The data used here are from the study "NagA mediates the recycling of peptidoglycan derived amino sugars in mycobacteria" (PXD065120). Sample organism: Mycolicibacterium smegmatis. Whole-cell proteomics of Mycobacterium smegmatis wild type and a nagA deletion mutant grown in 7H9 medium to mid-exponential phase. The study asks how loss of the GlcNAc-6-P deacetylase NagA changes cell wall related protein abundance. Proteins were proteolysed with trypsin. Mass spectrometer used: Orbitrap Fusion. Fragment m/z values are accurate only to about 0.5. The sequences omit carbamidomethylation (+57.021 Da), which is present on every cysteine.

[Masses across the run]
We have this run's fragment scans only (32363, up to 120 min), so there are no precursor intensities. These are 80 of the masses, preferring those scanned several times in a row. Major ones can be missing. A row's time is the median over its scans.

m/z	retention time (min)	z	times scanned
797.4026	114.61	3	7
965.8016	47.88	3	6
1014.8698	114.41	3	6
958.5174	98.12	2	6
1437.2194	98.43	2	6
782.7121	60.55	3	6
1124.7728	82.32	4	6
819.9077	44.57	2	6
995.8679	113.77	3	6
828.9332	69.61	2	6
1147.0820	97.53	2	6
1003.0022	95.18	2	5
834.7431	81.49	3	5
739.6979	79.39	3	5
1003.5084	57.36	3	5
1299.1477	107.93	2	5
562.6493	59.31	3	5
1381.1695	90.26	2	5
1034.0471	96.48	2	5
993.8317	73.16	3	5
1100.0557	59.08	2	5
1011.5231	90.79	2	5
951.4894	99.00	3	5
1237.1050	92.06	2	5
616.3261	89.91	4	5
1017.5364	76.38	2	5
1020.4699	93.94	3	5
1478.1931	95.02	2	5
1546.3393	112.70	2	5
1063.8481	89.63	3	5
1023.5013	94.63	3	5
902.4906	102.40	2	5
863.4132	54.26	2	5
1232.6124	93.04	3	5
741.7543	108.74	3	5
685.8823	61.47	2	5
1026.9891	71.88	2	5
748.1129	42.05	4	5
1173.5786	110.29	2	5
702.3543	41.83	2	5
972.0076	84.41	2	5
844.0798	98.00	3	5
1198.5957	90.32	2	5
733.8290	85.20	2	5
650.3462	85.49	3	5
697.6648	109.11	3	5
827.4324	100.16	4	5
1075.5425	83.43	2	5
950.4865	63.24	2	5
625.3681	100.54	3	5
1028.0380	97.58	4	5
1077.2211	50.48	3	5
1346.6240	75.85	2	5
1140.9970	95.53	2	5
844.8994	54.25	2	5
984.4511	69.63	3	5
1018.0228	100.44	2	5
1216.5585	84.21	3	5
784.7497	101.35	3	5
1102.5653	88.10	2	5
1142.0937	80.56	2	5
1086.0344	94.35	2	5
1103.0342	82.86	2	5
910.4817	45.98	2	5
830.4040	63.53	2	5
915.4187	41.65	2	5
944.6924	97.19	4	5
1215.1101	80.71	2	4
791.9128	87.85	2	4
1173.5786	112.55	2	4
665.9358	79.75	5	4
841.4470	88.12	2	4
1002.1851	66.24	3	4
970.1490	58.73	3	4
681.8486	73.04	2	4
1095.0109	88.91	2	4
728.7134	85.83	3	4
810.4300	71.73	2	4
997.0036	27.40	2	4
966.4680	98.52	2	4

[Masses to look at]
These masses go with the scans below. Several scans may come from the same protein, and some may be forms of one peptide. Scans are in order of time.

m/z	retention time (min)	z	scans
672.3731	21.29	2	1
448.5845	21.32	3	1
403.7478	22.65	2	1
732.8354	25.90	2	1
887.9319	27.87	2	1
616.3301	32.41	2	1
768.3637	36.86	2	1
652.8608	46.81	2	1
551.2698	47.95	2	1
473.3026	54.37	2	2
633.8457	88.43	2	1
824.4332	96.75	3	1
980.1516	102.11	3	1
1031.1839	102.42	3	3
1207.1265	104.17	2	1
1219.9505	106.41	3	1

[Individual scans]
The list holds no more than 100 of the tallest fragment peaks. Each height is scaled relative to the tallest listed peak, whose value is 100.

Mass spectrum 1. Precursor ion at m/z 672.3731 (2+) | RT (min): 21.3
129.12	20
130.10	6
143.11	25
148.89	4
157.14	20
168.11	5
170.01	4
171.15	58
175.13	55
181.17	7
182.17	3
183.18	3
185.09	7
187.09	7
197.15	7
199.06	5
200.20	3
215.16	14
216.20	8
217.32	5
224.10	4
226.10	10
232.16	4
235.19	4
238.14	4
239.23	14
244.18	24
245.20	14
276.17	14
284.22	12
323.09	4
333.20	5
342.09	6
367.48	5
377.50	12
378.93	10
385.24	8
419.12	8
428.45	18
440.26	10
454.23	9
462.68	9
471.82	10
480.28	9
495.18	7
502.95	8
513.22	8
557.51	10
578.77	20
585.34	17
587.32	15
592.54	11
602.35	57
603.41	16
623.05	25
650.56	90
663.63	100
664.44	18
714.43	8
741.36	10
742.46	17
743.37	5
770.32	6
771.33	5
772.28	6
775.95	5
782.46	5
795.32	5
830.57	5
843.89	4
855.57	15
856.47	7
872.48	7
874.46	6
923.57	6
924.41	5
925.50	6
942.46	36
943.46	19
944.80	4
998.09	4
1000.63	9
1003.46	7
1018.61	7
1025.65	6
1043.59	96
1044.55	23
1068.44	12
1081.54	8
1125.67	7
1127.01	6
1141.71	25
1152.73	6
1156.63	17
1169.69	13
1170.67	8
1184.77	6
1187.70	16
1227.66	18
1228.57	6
Putative peptide: VAITSNRPQTTR
Assignment confidence: 99%
From: GTPase Era (era, A0R0S7)
Explained peaks: 143.11 -> a2, 157.14 -> y1-H2O, 171.15 -> b2, 175.13 -> y1, 276.17 -> y2, 284.22 -> b3, 385.24 -> b4, 454.23 -> b5-H2O, 480.28 -> y8^2, 585.34 -> y5-NH3 or b11^2, 587.32 -> y10^2, 602.35 -> y5, 603.41 -> y5 13C, 623.05 -> y11^2, 663.63 -> precursor-H2O^2, 741.36 -> y6-NH3, 742.46 -> b7, 743.37 -> b7 13C, 872.48 -> y7, 942.46 -> y8-NH3, 943.46 -> y8-NH3 13C, 1043.59 -> y9-NH3, 1044.55 -> y9-NH3 13C, 1068.44 -> b10, 1152.73 -> b11-NH3, 1156.63 -> y10-NH3, 1169.69 -> b11, 1170.67 -> b11 13C, 1227.66 -> y11-NH3, 1228.57 -> y11-NH3 13C

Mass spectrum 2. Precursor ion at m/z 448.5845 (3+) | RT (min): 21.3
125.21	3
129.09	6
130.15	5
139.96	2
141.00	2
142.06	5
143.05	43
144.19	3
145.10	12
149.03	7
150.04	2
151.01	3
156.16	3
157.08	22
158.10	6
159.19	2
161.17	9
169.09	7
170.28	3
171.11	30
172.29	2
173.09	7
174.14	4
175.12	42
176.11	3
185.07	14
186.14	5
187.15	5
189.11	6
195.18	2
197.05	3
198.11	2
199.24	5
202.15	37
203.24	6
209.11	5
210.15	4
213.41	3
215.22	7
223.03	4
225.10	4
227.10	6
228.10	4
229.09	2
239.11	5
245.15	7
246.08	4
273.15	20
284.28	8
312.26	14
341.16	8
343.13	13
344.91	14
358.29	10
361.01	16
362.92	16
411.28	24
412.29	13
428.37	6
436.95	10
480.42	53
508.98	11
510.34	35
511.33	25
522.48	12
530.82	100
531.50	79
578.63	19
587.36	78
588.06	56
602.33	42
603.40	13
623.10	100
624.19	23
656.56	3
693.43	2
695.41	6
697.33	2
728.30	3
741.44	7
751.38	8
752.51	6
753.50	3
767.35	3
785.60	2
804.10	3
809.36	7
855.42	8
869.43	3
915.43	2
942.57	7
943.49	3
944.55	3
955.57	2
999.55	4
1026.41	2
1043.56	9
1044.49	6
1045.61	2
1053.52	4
The same neutral mass as scan 1, at another charge and at about the same time. Shared peaks include scan 1's b2, b3, y1, y5, y8^2, y10^2 and y11^2.
Putative peptide: VAITSNRPQTTR
Assignment confidence: 99%
From: GTPase Era (era, A0R0S7)
Explained peaks: 143.05 -> a2, 157.08 -> y1-H2O, 171.11 -> b2, 175.12 -> y1, 284.28 -> b3, 362.92 -> b7-H2O^2, 411.28 -> b8-H2O^2, 436.95 -> y7^2, 480.42 -> y8^2, 530.82 -> y9^2, 587.36 -> y10^2, 602.33 -> y5, 603.40 -> y5 13C, 623.10 -> y11^2, 855.42 -> y7-NH3, 1043.56 -> y9-NH3, 1044.49 -> y9-NH3 13C

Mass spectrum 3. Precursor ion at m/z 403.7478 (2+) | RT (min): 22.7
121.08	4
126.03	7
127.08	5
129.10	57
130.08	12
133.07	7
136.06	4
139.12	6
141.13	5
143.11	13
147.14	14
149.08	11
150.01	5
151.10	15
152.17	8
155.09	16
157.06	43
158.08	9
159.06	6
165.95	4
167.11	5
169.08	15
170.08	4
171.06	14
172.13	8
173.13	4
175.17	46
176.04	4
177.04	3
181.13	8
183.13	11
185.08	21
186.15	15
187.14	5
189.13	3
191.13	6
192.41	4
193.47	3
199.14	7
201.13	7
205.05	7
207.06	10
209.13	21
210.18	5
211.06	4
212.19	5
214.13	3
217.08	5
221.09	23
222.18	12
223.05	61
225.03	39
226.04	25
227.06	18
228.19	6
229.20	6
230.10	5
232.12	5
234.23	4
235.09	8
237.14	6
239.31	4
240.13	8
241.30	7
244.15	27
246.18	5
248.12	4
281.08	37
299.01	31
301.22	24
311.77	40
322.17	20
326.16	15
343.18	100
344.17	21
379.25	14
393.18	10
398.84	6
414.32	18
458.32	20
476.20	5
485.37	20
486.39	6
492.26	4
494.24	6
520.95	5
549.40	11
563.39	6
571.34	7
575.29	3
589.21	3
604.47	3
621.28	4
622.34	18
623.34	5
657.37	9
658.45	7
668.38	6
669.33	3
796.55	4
Putative peptide: ALHALGPK
Assignment confidence: 99%
From: Hydroxymethylpyrimidine/phosphomethylpyrimidine kinase (thiD, A0QQP1)
Explained peaks: 129.10 -> y1-H2O, 147.14 -> y1, 157.06 -> a2, 167.11 -> b2-H2O, 185.08 -> b2, 244.15 -> y2, 301.22 -> y3, 311.77 -> y6^2, 322.17 -> b3, 393.18 -> b4, 414.32 -> y4, 485.37 -> y5, 486.39 -> y5 13C, 563.39 -> b6, 622.34 -> y6, 623.34 -> y6 13C

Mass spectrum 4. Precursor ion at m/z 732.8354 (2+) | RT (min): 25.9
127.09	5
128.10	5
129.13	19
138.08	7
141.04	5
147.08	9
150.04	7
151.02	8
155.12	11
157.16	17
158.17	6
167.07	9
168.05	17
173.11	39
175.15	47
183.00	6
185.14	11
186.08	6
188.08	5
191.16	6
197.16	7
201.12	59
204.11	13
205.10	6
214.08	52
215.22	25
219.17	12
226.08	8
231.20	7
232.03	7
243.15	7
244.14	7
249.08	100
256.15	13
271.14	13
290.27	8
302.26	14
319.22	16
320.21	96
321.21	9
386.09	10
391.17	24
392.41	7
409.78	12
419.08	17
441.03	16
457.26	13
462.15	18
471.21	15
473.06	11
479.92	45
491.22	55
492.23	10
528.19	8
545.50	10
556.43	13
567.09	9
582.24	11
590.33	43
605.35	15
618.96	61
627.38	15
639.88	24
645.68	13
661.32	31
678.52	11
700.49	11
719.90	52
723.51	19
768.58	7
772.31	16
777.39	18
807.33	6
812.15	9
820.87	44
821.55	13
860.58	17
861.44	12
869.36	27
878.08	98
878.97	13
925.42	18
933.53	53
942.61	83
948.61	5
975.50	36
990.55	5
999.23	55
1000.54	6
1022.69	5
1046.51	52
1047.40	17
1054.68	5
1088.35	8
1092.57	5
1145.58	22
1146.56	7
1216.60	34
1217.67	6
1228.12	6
Putative peptide: TM(+15.99)AVADAQAVGDDGK
Assignment confidence: 99%
From: Thioesterase domain-containing protein (MSMEI_6292, I7FUX3)
Explained peaks: 129.13 -> y1-H2O, 147.08 -> y1, 204.11 -> y2, 231.20 -> b2-H2O, 249.08 -> b2, 302.26 -> y3-NH3 or b3-H2O, 319.22 -> y3, 320.21 -> b3, 391.17 -> a4, 419.08 -> b4, 491.22 -> y5, 492.23 -> y5 13C, 590.33 -> y6, 605.35 -> b6, 661.32 -> y7, 860.58 -> y9, 861.44 -> y9 13C, 975.50 -> y10, 1046.51 -> y11, 1047.40 -> y11 13C, 1145.58 -> y12, 1146.56 -> b12, 1216.60 -> y13, 1217.67 -> y13 13C

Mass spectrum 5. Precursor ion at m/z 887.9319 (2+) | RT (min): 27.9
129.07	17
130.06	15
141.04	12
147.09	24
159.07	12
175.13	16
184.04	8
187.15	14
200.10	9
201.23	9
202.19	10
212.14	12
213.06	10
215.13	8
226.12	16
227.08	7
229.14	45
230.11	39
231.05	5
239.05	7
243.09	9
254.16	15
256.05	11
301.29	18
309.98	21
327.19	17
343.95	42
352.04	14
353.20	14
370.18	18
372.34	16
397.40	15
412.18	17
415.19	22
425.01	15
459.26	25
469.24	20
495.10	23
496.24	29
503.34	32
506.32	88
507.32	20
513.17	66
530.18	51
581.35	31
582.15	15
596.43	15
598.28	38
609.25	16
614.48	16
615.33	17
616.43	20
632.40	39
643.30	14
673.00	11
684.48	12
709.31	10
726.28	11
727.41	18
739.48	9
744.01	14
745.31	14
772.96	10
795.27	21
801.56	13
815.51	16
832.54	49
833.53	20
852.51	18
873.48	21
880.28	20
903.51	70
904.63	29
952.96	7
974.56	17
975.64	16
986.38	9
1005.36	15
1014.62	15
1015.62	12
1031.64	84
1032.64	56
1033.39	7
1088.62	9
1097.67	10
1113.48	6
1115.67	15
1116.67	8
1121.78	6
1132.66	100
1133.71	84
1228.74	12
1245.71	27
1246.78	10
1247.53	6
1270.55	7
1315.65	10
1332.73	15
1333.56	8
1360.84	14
Putative peptide: ADNNDITGAASLENNKK
Assignment confidence: 99%
From: Glutamate binding protein (MSMEG_2727, A0QVX3)
Explained peaks: 147.09 -> y1, 159.07 -> a2, 187.15 -> b2, 301.29 -> b3, 415.19 -> b4, 503.34 -> y4, 513.17 -> b5-NH3, 530.18 -> b5, 615.33 -> a6 or y5-NH3, 632.40 -> y5, 643.30 -> b6, 726.28 -> b7-H2O, 727.41 -> b7-NH3 or y6-H2O, 745.31 -> y6, 815.51 -> y7-NH3, 832.54 -> y7, 833.53 -> y7 13C, 852.51 -> y16^2, 903.51 -> y8, 904.63 -> y8 13C, 974.56 -> y9, 1031.64 -> y10, 1032.64 -> y10 13C, 1132.66 -> y11, 1133.71 -> y11 13C, 1228.74 -> y12-NH3, 1245.71 -> y12, 1246.78 -> y12 13C, 1360.84 -> y13

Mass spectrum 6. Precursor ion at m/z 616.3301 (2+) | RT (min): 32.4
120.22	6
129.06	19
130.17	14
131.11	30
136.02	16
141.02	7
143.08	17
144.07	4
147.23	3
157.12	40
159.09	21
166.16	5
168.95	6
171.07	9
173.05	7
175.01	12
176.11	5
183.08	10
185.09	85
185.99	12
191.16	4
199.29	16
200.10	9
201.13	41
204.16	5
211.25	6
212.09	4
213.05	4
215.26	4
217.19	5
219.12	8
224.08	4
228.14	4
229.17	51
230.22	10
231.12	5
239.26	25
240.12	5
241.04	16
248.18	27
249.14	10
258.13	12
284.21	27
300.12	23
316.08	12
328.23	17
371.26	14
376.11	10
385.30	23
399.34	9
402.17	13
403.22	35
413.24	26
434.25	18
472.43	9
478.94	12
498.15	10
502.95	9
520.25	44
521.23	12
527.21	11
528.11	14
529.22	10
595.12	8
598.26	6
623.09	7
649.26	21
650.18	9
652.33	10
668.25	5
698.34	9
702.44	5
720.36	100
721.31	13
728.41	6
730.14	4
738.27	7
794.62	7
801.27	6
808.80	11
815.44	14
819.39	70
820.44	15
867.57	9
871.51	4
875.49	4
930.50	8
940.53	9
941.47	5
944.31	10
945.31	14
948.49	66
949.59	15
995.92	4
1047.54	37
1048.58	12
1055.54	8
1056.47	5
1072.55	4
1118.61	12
Putative peptide: LAVEVAESGGATK
Assignment confidence: 99%
From: Thioesterase domain-containing protein (MSMEI_6292, I7FUX3)
Explained peaks: 129.06 -> y1-H2O, 147.23 -> y1, 157.12 -> a2, 185.09 -> b2, 248.18 -> y2, 284.21 -> b3, 376.11 -> y4, 385.30 -> a4, 413.24 -> b4, 520.25 -> y6, 521.23 -> y6 13C, 649.26 -> y7, 650.18 -> y7 13C, 702.44 -> y8-H2O, 720.36 -> y8, 721.31 -> y8 13C, 819.39 -> y9, 820.44 -> y9 13C, 930.50 -> y10-H2O, 948.49 -> y10, 949.59 -> y10 13C, 1047.54 -> y11, 1048.58 -> y11 13C, 1118.61 -> y12

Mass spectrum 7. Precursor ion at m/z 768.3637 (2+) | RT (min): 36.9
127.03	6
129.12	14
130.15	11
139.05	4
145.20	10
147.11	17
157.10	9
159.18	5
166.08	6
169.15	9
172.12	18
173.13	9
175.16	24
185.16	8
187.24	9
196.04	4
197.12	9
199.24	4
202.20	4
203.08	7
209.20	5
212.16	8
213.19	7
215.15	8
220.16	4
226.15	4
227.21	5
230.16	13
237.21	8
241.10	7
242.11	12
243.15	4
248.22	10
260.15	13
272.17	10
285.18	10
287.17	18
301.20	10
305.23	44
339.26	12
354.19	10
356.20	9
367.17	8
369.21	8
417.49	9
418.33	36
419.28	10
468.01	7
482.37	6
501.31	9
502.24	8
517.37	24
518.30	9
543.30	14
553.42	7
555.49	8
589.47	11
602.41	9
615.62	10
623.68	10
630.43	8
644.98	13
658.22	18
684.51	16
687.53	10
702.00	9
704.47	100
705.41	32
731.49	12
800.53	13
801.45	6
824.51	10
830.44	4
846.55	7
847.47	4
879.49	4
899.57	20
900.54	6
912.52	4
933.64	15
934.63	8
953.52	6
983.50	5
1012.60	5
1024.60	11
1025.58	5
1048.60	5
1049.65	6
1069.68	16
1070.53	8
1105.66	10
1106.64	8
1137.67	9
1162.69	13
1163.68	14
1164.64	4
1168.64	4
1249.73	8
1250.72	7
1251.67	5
Putative peptide: GGGDSGGDSDTIVIGTK
Assignment confidence: 99%
From: Glutamate binding protein (MSMEG_2727, A0QVX3)
Explained peaks: 129.12 -> y1-H2O, 147.11 -> y1, 172.12 -> b3, 230.16 -> y2-H2O, 248.22 -> y2, 287.17 -> b4, 305.23 -> y3, 356.20 -> b5-H2O, 418.33 -> y4, 419.28 -> y4 13C, 517.37 -> y5, 518.30 -> y5 13C, 553.42 -> y11^2, 630.43 -> y6, 731.49 -> y7, 846.55 -> y8, 847.47 -> y8 13C, 933.64 -> y9, 934.63 -> y9 13C, 1048.60 -> y10, 1105.66 -> y11, 1106.64 -> y11 13C, 1162.69 -> y12, 1249.73 -> y13, 1250.72 -> y13 13C

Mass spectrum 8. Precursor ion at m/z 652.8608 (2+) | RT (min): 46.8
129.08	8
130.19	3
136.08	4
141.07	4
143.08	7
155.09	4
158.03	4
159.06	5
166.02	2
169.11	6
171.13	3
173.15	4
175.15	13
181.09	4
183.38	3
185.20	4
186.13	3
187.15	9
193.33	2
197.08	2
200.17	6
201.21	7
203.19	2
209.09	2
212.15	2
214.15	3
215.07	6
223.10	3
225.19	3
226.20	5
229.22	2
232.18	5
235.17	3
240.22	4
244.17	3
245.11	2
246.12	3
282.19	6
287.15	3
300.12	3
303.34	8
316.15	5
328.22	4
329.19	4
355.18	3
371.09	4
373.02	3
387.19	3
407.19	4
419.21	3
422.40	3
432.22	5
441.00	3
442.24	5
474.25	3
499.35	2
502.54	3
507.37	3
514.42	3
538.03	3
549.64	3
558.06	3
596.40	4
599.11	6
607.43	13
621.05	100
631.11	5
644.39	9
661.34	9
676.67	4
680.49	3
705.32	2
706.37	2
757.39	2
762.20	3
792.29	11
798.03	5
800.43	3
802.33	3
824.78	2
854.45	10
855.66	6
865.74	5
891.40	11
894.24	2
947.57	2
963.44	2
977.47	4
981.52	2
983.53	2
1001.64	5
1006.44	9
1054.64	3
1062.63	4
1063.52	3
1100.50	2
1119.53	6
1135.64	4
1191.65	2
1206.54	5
Putative peptide: M(+15.99)RFPLTTPLGR
Assignment confidence: 90%
From: Thioesterase domain-containing protein (MSMEI_6292, I7FUX3)
Explained peaks: 175.15 -> y1, 214.15 -> y2-H2O, 232.18 -> y2, 287.15 -> b2-NH3, 328.22 -> y3-NH3, 442.24 -> y4, 661.34 -> b5, 757.39 -> y7, 854.45 -> y8, 1001.64 -> y9

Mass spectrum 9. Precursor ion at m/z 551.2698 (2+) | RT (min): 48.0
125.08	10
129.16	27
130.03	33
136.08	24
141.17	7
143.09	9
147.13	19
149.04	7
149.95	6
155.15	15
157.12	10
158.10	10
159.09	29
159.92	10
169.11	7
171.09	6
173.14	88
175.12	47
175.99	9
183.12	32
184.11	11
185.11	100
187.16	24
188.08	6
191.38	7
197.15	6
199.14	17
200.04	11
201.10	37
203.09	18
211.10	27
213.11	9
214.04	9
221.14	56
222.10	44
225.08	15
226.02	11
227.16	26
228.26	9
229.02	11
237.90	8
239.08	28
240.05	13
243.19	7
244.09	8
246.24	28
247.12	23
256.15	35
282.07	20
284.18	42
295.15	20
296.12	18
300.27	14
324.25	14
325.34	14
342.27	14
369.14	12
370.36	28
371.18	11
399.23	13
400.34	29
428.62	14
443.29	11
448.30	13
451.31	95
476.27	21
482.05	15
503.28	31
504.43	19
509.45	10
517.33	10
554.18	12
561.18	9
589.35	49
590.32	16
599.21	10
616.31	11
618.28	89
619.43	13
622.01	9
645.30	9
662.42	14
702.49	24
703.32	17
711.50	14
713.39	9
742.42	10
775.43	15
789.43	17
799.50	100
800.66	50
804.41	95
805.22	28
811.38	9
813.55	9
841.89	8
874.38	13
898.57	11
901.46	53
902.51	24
Putative peptide: SLPWDEAQR
Assignment confidence: 99%
From: 3-oxoacyl-[acyl-carrier-protein] reductase MabA (MSMEI_0584, I7F643)
Explained peaks: 157.12 -> y1-H2O, 159.09 -> imm. W, 173.14 -> a2, 175.12 -> y1, 183.12 -> b2-H2O, 201.10 -> b2, 243.19 -> y4-H2O^2, 451.31 -> y7^2, 503.28 -> y4, 599.21 -> b5, 618.28 -> y5, 619.43 -> y5 13C, 799.50 -> b7, 800.66 -> b7 13C, 804.41 -> y6, 805.22 -> y6 13C, 901.46 -> y7, 902.51 -> y7 13C

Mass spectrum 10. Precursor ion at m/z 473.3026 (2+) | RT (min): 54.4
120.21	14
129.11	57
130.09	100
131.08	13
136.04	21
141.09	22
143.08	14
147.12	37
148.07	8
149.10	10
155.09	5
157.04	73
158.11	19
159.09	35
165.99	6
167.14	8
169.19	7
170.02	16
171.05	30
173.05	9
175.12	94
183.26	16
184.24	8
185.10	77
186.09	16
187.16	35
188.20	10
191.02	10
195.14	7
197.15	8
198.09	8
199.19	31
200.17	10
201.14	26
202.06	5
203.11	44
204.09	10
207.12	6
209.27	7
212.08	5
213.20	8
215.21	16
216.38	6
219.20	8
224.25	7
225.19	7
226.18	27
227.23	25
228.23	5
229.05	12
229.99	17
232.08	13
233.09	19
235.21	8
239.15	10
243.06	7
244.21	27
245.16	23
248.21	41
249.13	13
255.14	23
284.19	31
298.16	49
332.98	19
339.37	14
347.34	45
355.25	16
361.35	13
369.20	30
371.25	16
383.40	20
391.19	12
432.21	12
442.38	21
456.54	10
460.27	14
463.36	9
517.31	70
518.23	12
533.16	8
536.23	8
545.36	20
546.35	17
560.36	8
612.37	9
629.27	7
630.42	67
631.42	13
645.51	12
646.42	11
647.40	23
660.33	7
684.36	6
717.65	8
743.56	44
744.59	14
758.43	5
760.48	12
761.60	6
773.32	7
Putative peptide: TTLIGIVTK
Assignment confidence: 99%
From: GTPase Era (era, A0R0S7)
Explained peaks: 129.11 -> y1-H2O, 147.12 -> y1, 175.12 -> a2, 185.10 -> b2-H2O, 203.11 -> b2, 248.21 -> y2, 298.16 -> b3-H2O, 347.34 -> y3, 460.27 -> y4, 517.31 -> y5, 518.23 -> y5 13C, 612.37 -> y6-H2O, 630.42 -> y6, 631.42 -> y6 13C, 743.56 -> y7, 744.59 -> y7 13C

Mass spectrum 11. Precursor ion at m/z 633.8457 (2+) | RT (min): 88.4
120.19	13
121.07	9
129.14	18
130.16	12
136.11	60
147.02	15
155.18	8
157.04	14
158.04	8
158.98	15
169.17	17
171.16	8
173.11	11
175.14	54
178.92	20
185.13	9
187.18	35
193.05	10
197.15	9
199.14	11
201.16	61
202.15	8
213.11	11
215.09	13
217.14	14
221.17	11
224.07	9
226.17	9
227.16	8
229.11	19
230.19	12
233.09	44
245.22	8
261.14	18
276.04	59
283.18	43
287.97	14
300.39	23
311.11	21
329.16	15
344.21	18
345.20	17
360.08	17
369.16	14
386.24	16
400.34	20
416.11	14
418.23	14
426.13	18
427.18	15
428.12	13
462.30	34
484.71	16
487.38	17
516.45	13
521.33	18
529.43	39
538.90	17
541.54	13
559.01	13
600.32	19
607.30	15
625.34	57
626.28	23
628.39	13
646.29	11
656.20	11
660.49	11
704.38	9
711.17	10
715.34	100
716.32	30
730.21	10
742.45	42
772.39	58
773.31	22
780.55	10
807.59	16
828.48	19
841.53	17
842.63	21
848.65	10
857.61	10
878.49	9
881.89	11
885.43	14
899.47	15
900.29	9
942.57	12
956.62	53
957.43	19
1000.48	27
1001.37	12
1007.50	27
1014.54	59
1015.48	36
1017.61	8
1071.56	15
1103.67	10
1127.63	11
Putative peptide: YFDVNVLAAVR
Assignment confidence: 99%
From: 3-oxoacyl-[acyl-carrier-protein] reductase MabA (MSMEI_0584, I7F643)
Explained peaks: 120.19 -> imm. F, 175.14 -> y1, 283.18 -> a2, 311.11 -> b2, 345.20 -> y3, 426.13 -> b3, 529.43 -> y5, 628.39 -> y6, 742.45 -> y7, 841.53 -> y8, 956.62 -> y9, 957.43 -> y9 13C, 1103.67 -> y10

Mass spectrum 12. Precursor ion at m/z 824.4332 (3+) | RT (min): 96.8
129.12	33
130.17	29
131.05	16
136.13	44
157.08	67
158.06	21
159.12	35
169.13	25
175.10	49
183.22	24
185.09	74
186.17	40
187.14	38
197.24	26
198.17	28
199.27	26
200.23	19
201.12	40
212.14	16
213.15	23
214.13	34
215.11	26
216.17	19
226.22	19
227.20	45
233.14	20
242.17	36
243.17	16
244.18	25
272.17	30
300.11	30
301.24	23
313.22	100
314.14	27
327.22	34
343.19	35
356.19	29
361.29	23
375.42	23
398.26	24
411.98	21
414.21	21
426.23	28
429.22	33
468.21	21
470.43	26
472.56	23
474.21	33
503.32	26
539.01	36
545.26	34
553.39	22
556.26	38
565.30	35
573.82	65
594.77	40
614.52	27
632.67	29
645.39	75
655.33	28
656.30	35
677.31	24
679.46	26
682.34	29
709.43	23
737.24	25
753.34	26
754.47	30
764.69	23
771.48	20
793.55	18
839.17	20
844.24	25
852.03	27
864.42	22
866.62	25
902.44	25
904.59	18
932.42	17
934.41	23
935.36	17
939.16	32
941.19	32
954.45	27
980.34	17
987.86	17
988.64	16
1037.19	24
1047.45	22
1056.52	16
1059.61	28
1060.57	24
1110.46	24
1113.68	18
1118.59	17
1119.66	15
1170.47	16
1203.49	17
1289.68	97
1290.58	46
Putative peptide: AIQIASDSAIVIPEEMIHYGVSK
Assignment confidence: 90%
From: 3-oxoacyl-[acyl-carrier-protein] reductase MabA (MSMEI_0584, I7F643)
Explained peaks: 129.12 -> y1-H2O, 136.13 -> imm. Y, 157.08 -> a2, 185.09 -> b2, 313.22 -> b3, 426.23 -> b4, 539.01 -> y14^3, 553.39 -> y5, 645.39 -> y11^2, 682.34 -> b7-NH3, 934.41 -> y8, 935.36 -> y8 13C, 1289.68 -> y11, 1290.58 -> y11 13C

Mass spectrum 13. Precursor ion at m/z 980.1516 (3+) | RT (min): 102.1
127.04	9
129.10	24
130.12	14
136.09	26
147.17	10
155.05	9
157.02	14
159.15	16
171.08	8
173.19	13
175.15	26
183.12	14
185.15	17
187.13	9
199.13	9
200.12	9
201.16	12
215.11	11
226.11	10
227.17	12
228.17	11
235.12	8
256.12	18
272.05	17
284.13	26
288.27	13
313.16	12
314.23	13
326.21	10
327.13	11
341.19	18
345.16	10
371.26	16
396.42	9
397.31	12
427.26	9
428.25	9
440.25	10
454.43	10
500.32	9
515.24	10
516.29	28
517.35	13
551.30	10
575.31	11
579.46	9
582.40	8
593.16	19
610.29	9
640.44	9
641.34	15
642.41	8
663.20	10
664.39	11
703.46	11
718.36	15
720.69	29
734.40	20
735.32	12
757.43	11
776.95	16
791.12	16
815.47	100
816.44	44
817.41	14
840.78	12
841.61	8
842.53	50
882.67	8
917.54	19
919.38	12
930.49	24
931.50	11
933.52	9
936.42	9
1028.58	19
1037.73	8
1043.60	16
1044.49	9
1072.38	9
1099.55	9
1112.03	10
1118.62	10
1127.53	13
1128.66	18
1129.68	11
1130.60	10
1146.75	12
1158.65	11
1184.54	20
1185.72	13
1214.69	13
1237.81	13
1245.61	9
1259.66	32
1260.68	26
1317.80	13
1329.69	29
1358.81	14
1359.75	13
Putative peptide: AKGHDTFCPLGPWIVTDLDPSDVELR
Assignment confidence: 99%
From: 5-carboxymethyl-2-hydroxymuconate delta-isomerase (MSMEG_2382, A0QUY6)
Explained peaks: 129.10 -> b3^2, 159.15 -> imm. W, 175.15 -> y1, 183.12 -> b2-NH3, 200.12 -> b2, 288.27 -> y2, 516.29 -> y4, 610.29 -> b6, 641.34 -> b12^2, 718.36 -> y6, 734.40 -> b13^2, 757.43 -> b7, 791.12 -> b14^2, 815.47 -> y7, 816.44 -> y7 13C, 930.49 -> y8, 931.50 -> y8 13C, 1043.60 -> y9, 1044.49 -> y9 13C, 1099.55 -> a10, 1127.53 -> b10, 1158.65 -> y10, 1184.54 -> b11, 1185.72 -> b11 13C, 1259.66 -> y11, 1260.68 -> y11 13C, 1358.81 -> y12, 1359.75 -> y12 13C

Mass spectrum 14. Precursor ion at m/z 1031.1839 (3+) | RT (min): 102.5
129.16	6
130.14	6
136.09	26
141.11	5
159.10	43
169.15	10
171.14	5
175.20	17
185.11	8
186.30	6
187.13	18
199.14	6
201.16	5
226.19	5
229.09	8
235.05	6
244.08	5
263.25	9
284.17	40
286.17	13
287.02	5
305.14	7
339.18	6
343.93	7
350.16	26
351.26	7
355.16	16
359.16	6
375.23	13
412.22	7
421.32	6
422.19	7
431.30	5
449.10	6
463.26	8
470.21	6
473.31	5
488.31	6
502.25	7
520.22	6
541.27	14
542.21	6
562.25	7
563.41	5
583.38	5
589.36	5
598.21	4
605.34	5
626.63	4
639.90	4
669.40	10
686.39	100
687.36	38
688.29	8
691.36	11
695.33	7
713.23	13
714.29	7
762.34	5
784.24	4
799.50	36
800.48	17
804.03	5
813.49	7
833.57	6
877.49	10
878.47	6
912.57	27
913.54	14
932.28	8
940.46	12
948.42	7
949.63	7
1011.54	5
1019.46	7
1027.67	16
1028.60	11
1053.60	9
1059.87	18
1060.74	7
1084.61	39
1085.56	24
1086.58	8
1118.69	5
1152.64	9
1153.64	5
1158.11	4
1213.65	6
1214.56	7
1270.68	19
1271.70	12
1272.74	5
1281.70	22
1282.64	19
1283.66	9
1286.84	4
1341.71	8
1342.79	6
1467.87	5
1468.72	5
Putative peptide: SVYVAAPDHIVEWPADAGEGDLLPTLAER
Assignment confidence: 99%
From: Thioesterase domain-containing protein (MSMEI_6292, I7FUX3)
Explained peaks: 136.09 -> imm. Y, 159.10 -> imm. W, 169.15 -> b2-H2O, 175.20 -> y1, 187.13 -> b2, 286.17 -> y2-H2O, 350.16 -> b3, 351.26 -> b3 13C, 375.23 -> y3, 431.30 -> b4-H2O, 488.31 -> y4, 502.25 -> b5-H2O, 520.22 -> b5, 589.36 -> y5, 669.40 -> y6-NH3, 686.39 -> y6, 687.36 -> y6 13C, 799.50 -> y7, 800.48 -> y7 13C, 912.57 -> y8, 913.54 -> y8 13C, 940.46 -> b9, 1027.67 -> y9, 1028.60 -> y9 13C, 1053.60 -> b10, 1084.61 -> y10, 1085.56 -> y10 13C, 1152.64 -> b11, 1153.64 -> b11 13C, 1213.65 -> y11, 1270.68 -> y12, 1271.70 -> y12 13C, 1281.70 -> b12, 1282.64 -> b12 13C, 1286.84 -> y24^2, 1341.71 -> y13, 1342.79 -> y13 13C, 1467.87 -> b13, 1468.72 -> b13 13C

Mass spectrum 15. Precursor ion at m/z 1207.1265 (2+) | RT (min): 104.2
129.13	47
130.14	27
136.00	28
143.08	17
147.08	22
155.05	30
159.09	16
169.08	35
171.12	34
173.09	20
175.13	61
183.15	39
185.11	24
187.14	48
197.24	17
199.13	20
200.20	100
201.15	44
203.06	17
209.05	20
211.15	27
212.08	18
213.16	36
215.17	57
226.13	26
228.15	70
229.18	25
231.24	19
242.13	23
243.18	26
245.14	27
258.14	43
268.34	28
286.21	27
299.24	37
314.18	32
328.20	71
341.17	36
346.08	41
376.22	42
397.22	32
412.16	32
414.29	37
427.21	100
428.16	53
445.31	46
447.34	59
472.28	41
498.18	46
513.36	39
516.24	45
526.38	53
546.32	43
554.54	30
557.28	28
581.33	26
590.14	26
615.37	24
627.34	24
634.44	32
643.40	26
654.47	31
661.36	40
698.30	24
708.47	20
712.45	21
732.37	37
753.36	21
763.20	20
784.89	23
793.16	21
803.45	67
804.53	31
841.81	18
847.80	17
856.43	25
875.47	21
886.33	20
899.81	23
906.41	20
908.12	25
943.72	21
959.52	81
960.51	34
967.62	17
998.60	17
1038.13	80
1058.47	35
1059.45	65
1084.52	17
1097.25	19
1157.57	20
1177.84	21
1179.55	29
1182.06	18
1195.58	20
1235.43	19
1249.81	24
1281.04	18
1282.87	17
Putative peptide: VDETVAQLGDLDVVGVAADVATQK
Assignment confidence: 99%
From: 3-oxoacyl-[acyl-carrier-protein] reductase MabA (MSMEI_0584, I7F643)
Explained peaks: 129.13 -> y1-H2O, 147.08 -> y1, 187.14 -> a2, 215.17 -> b2, 376.22 -> y3, 427.21 -> b4-H2O, 445.31 -> b4, 447.34 -> y4, 516.24 -> a5, 546.32 -> y5, 615.37 -> b6, 643.40 -> y6-H2O, 661.36 -> y6, 732.37 -> y7, 803.45 -> y8, 804.53 -> y8 13C, 856.43 -> b8, 959.52 -> y10, 960.51 -> y10 13C, 1058.47 -> y11, 1157.57 -> y12 or y23^2

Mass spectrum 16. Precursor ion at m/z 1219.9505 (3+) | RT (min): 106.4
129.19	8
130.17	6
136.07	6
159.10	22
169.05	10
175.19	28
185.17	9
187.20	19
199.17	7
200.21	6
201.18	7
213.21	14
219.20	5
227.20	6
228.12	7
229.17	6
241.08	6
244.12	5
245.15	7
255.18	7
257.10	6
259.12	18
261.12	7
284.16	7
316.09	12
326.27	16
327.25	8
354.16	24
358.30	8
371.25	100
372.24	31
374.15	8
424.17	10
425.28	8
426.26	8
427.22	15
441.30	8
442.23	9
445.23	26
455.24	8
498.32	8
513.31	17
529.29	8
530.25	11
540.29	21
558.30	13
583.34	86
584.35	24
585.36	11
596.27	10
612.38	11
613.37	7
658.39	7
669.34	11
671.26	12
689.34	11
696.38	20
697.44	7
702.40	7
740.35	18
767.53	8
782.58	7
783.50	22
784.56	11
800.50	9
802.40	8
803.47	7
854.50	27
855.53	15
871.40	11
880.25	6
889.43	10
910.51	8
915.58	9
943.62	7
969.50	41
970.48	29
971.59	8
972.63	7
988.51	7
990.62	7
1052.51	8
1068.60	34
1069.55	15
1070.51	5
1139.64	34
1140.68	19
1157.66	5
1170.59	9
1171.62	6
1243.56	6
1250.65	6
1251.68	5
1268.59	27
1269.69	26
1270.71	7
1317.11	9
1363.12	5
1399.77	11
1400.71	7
Putative peptide: AQLQHELADTRDRGWAASVEEEQPGVASIAAPVR
Assignment confidence: 90%
From: Glycerol operon regulatory protein (MSMEG_6757, A0R727)
Explained peaks: 159.10 -> imm. W, 175.19 -> y1, 354.16 -> b6^2 or y3-NH3, 371.25 -> y3, 372.24 -> y3 13C, 424.17 -> b4-NH3 or y4-H2O, 441.30 -> b4, 442.23 -> y4, 513.31 -> y5, 583.34 -> y12^2, 689.34 -> b6-H2O, 696.38 -> y7-NH3, 697.44 -> y7-NH3 13C, 767.53 -> y8-NH3, 802.40 -> b7-H2O, 889.43 -> b15^2, 988.51 -> b9-H2O

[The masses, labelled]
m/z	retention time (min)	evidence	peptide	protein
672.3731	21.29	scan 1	VAITSNRPQTTR	era
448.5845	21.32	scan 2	VAITSNRPQTTR	era
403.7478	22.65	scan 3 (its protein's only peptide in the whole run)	ALHALGPK	thiD (rests on one peptide)
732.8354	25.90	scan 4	TM(+15.99)AVADAQAVGDDGK	Thioesterase domain-containing protein (I7FUX3)
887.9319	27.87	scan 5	ADNNDITGAASLENNKK	Glutamate binding protein (A0QVX3)
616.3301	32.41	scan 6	LAVEVAESGGATK	Thioesterase domain-containing protein (I7FUX3)
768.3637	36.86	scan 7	GGGDSGGDSDTIVIGTK	Glutamate binding protein (A0QVX3)
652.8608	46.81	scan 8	M(+15.99)RFPLTTPLGR	Thioesterase domain-containing protein (I7FUX3)
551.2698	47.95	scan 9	SLPWDEAQR	3-oxoacyl-[acyl-carrier-protein] reductase MabA (I7F643)
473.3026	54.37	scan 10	TTLIGIVTK	era
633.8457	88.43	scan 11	YFDVNVLAAVR	3-oxoacyl-[acyl-carrier-protein] reductase MabA (I7F643)
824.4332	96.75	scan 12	AIQIASDSAIVIPEEMIHYGVSK	3-oxoacyl-[acyl-carrier-protein] reductase MabA (I7F643)
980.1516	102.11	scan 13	AKGHDTFCPLGPWIVTDLDPSDVELR	5-carboxymethyl-2-hydroxymuconate delta-isomerase (A0QUY6)
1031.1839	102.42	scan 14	SVYVAAPDHIVEWPADAGEGDLLPTLAER	Thioesterase domain-containing protein (I7FUX3)
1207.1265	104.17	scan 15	VDETVAQLGDLDVVGVAADVATQK	3-oxoacyl-[acyl-carrier-protein] reductase MabA (I7F643)
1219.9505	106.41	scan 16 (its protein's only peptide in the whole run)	AQLQHELADTRDRGWAASVEEEQPGVASIAAPVR	Glycerol operon regulatory protein (A0R727) (rests on one peptide)

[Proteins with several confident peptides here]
- Scans 1, 2 and 10: 2 peptides of GTPase Era (era, A0R0S7). These scans cover residues 31-42 and 117-125 of its 299 residues.
- Scans 4, 6, 8 and 14: 4 peptides of Thioesterase domain-containing protein (MSMEI_6292, I7FUX3). These scans cover residues 91-101, 217-258 and 331-345 of its 356 residues.
- Scans 5 and 7: 2 peptides of Glutamate binding protein (MSMEG_2727, A0QVX3). These scans cover residues 26-42 and 132-148 of its 273 residues.
- Scans 9, 11, 12 and 15: 4 peptides of 3-oxoacyl-[acyl-carrier-protein] reductase MabA (MSMEI_0584, I7F643). These scans cover residues 44-67, 105-115, 132-154 and 199-207 of its 260 residues.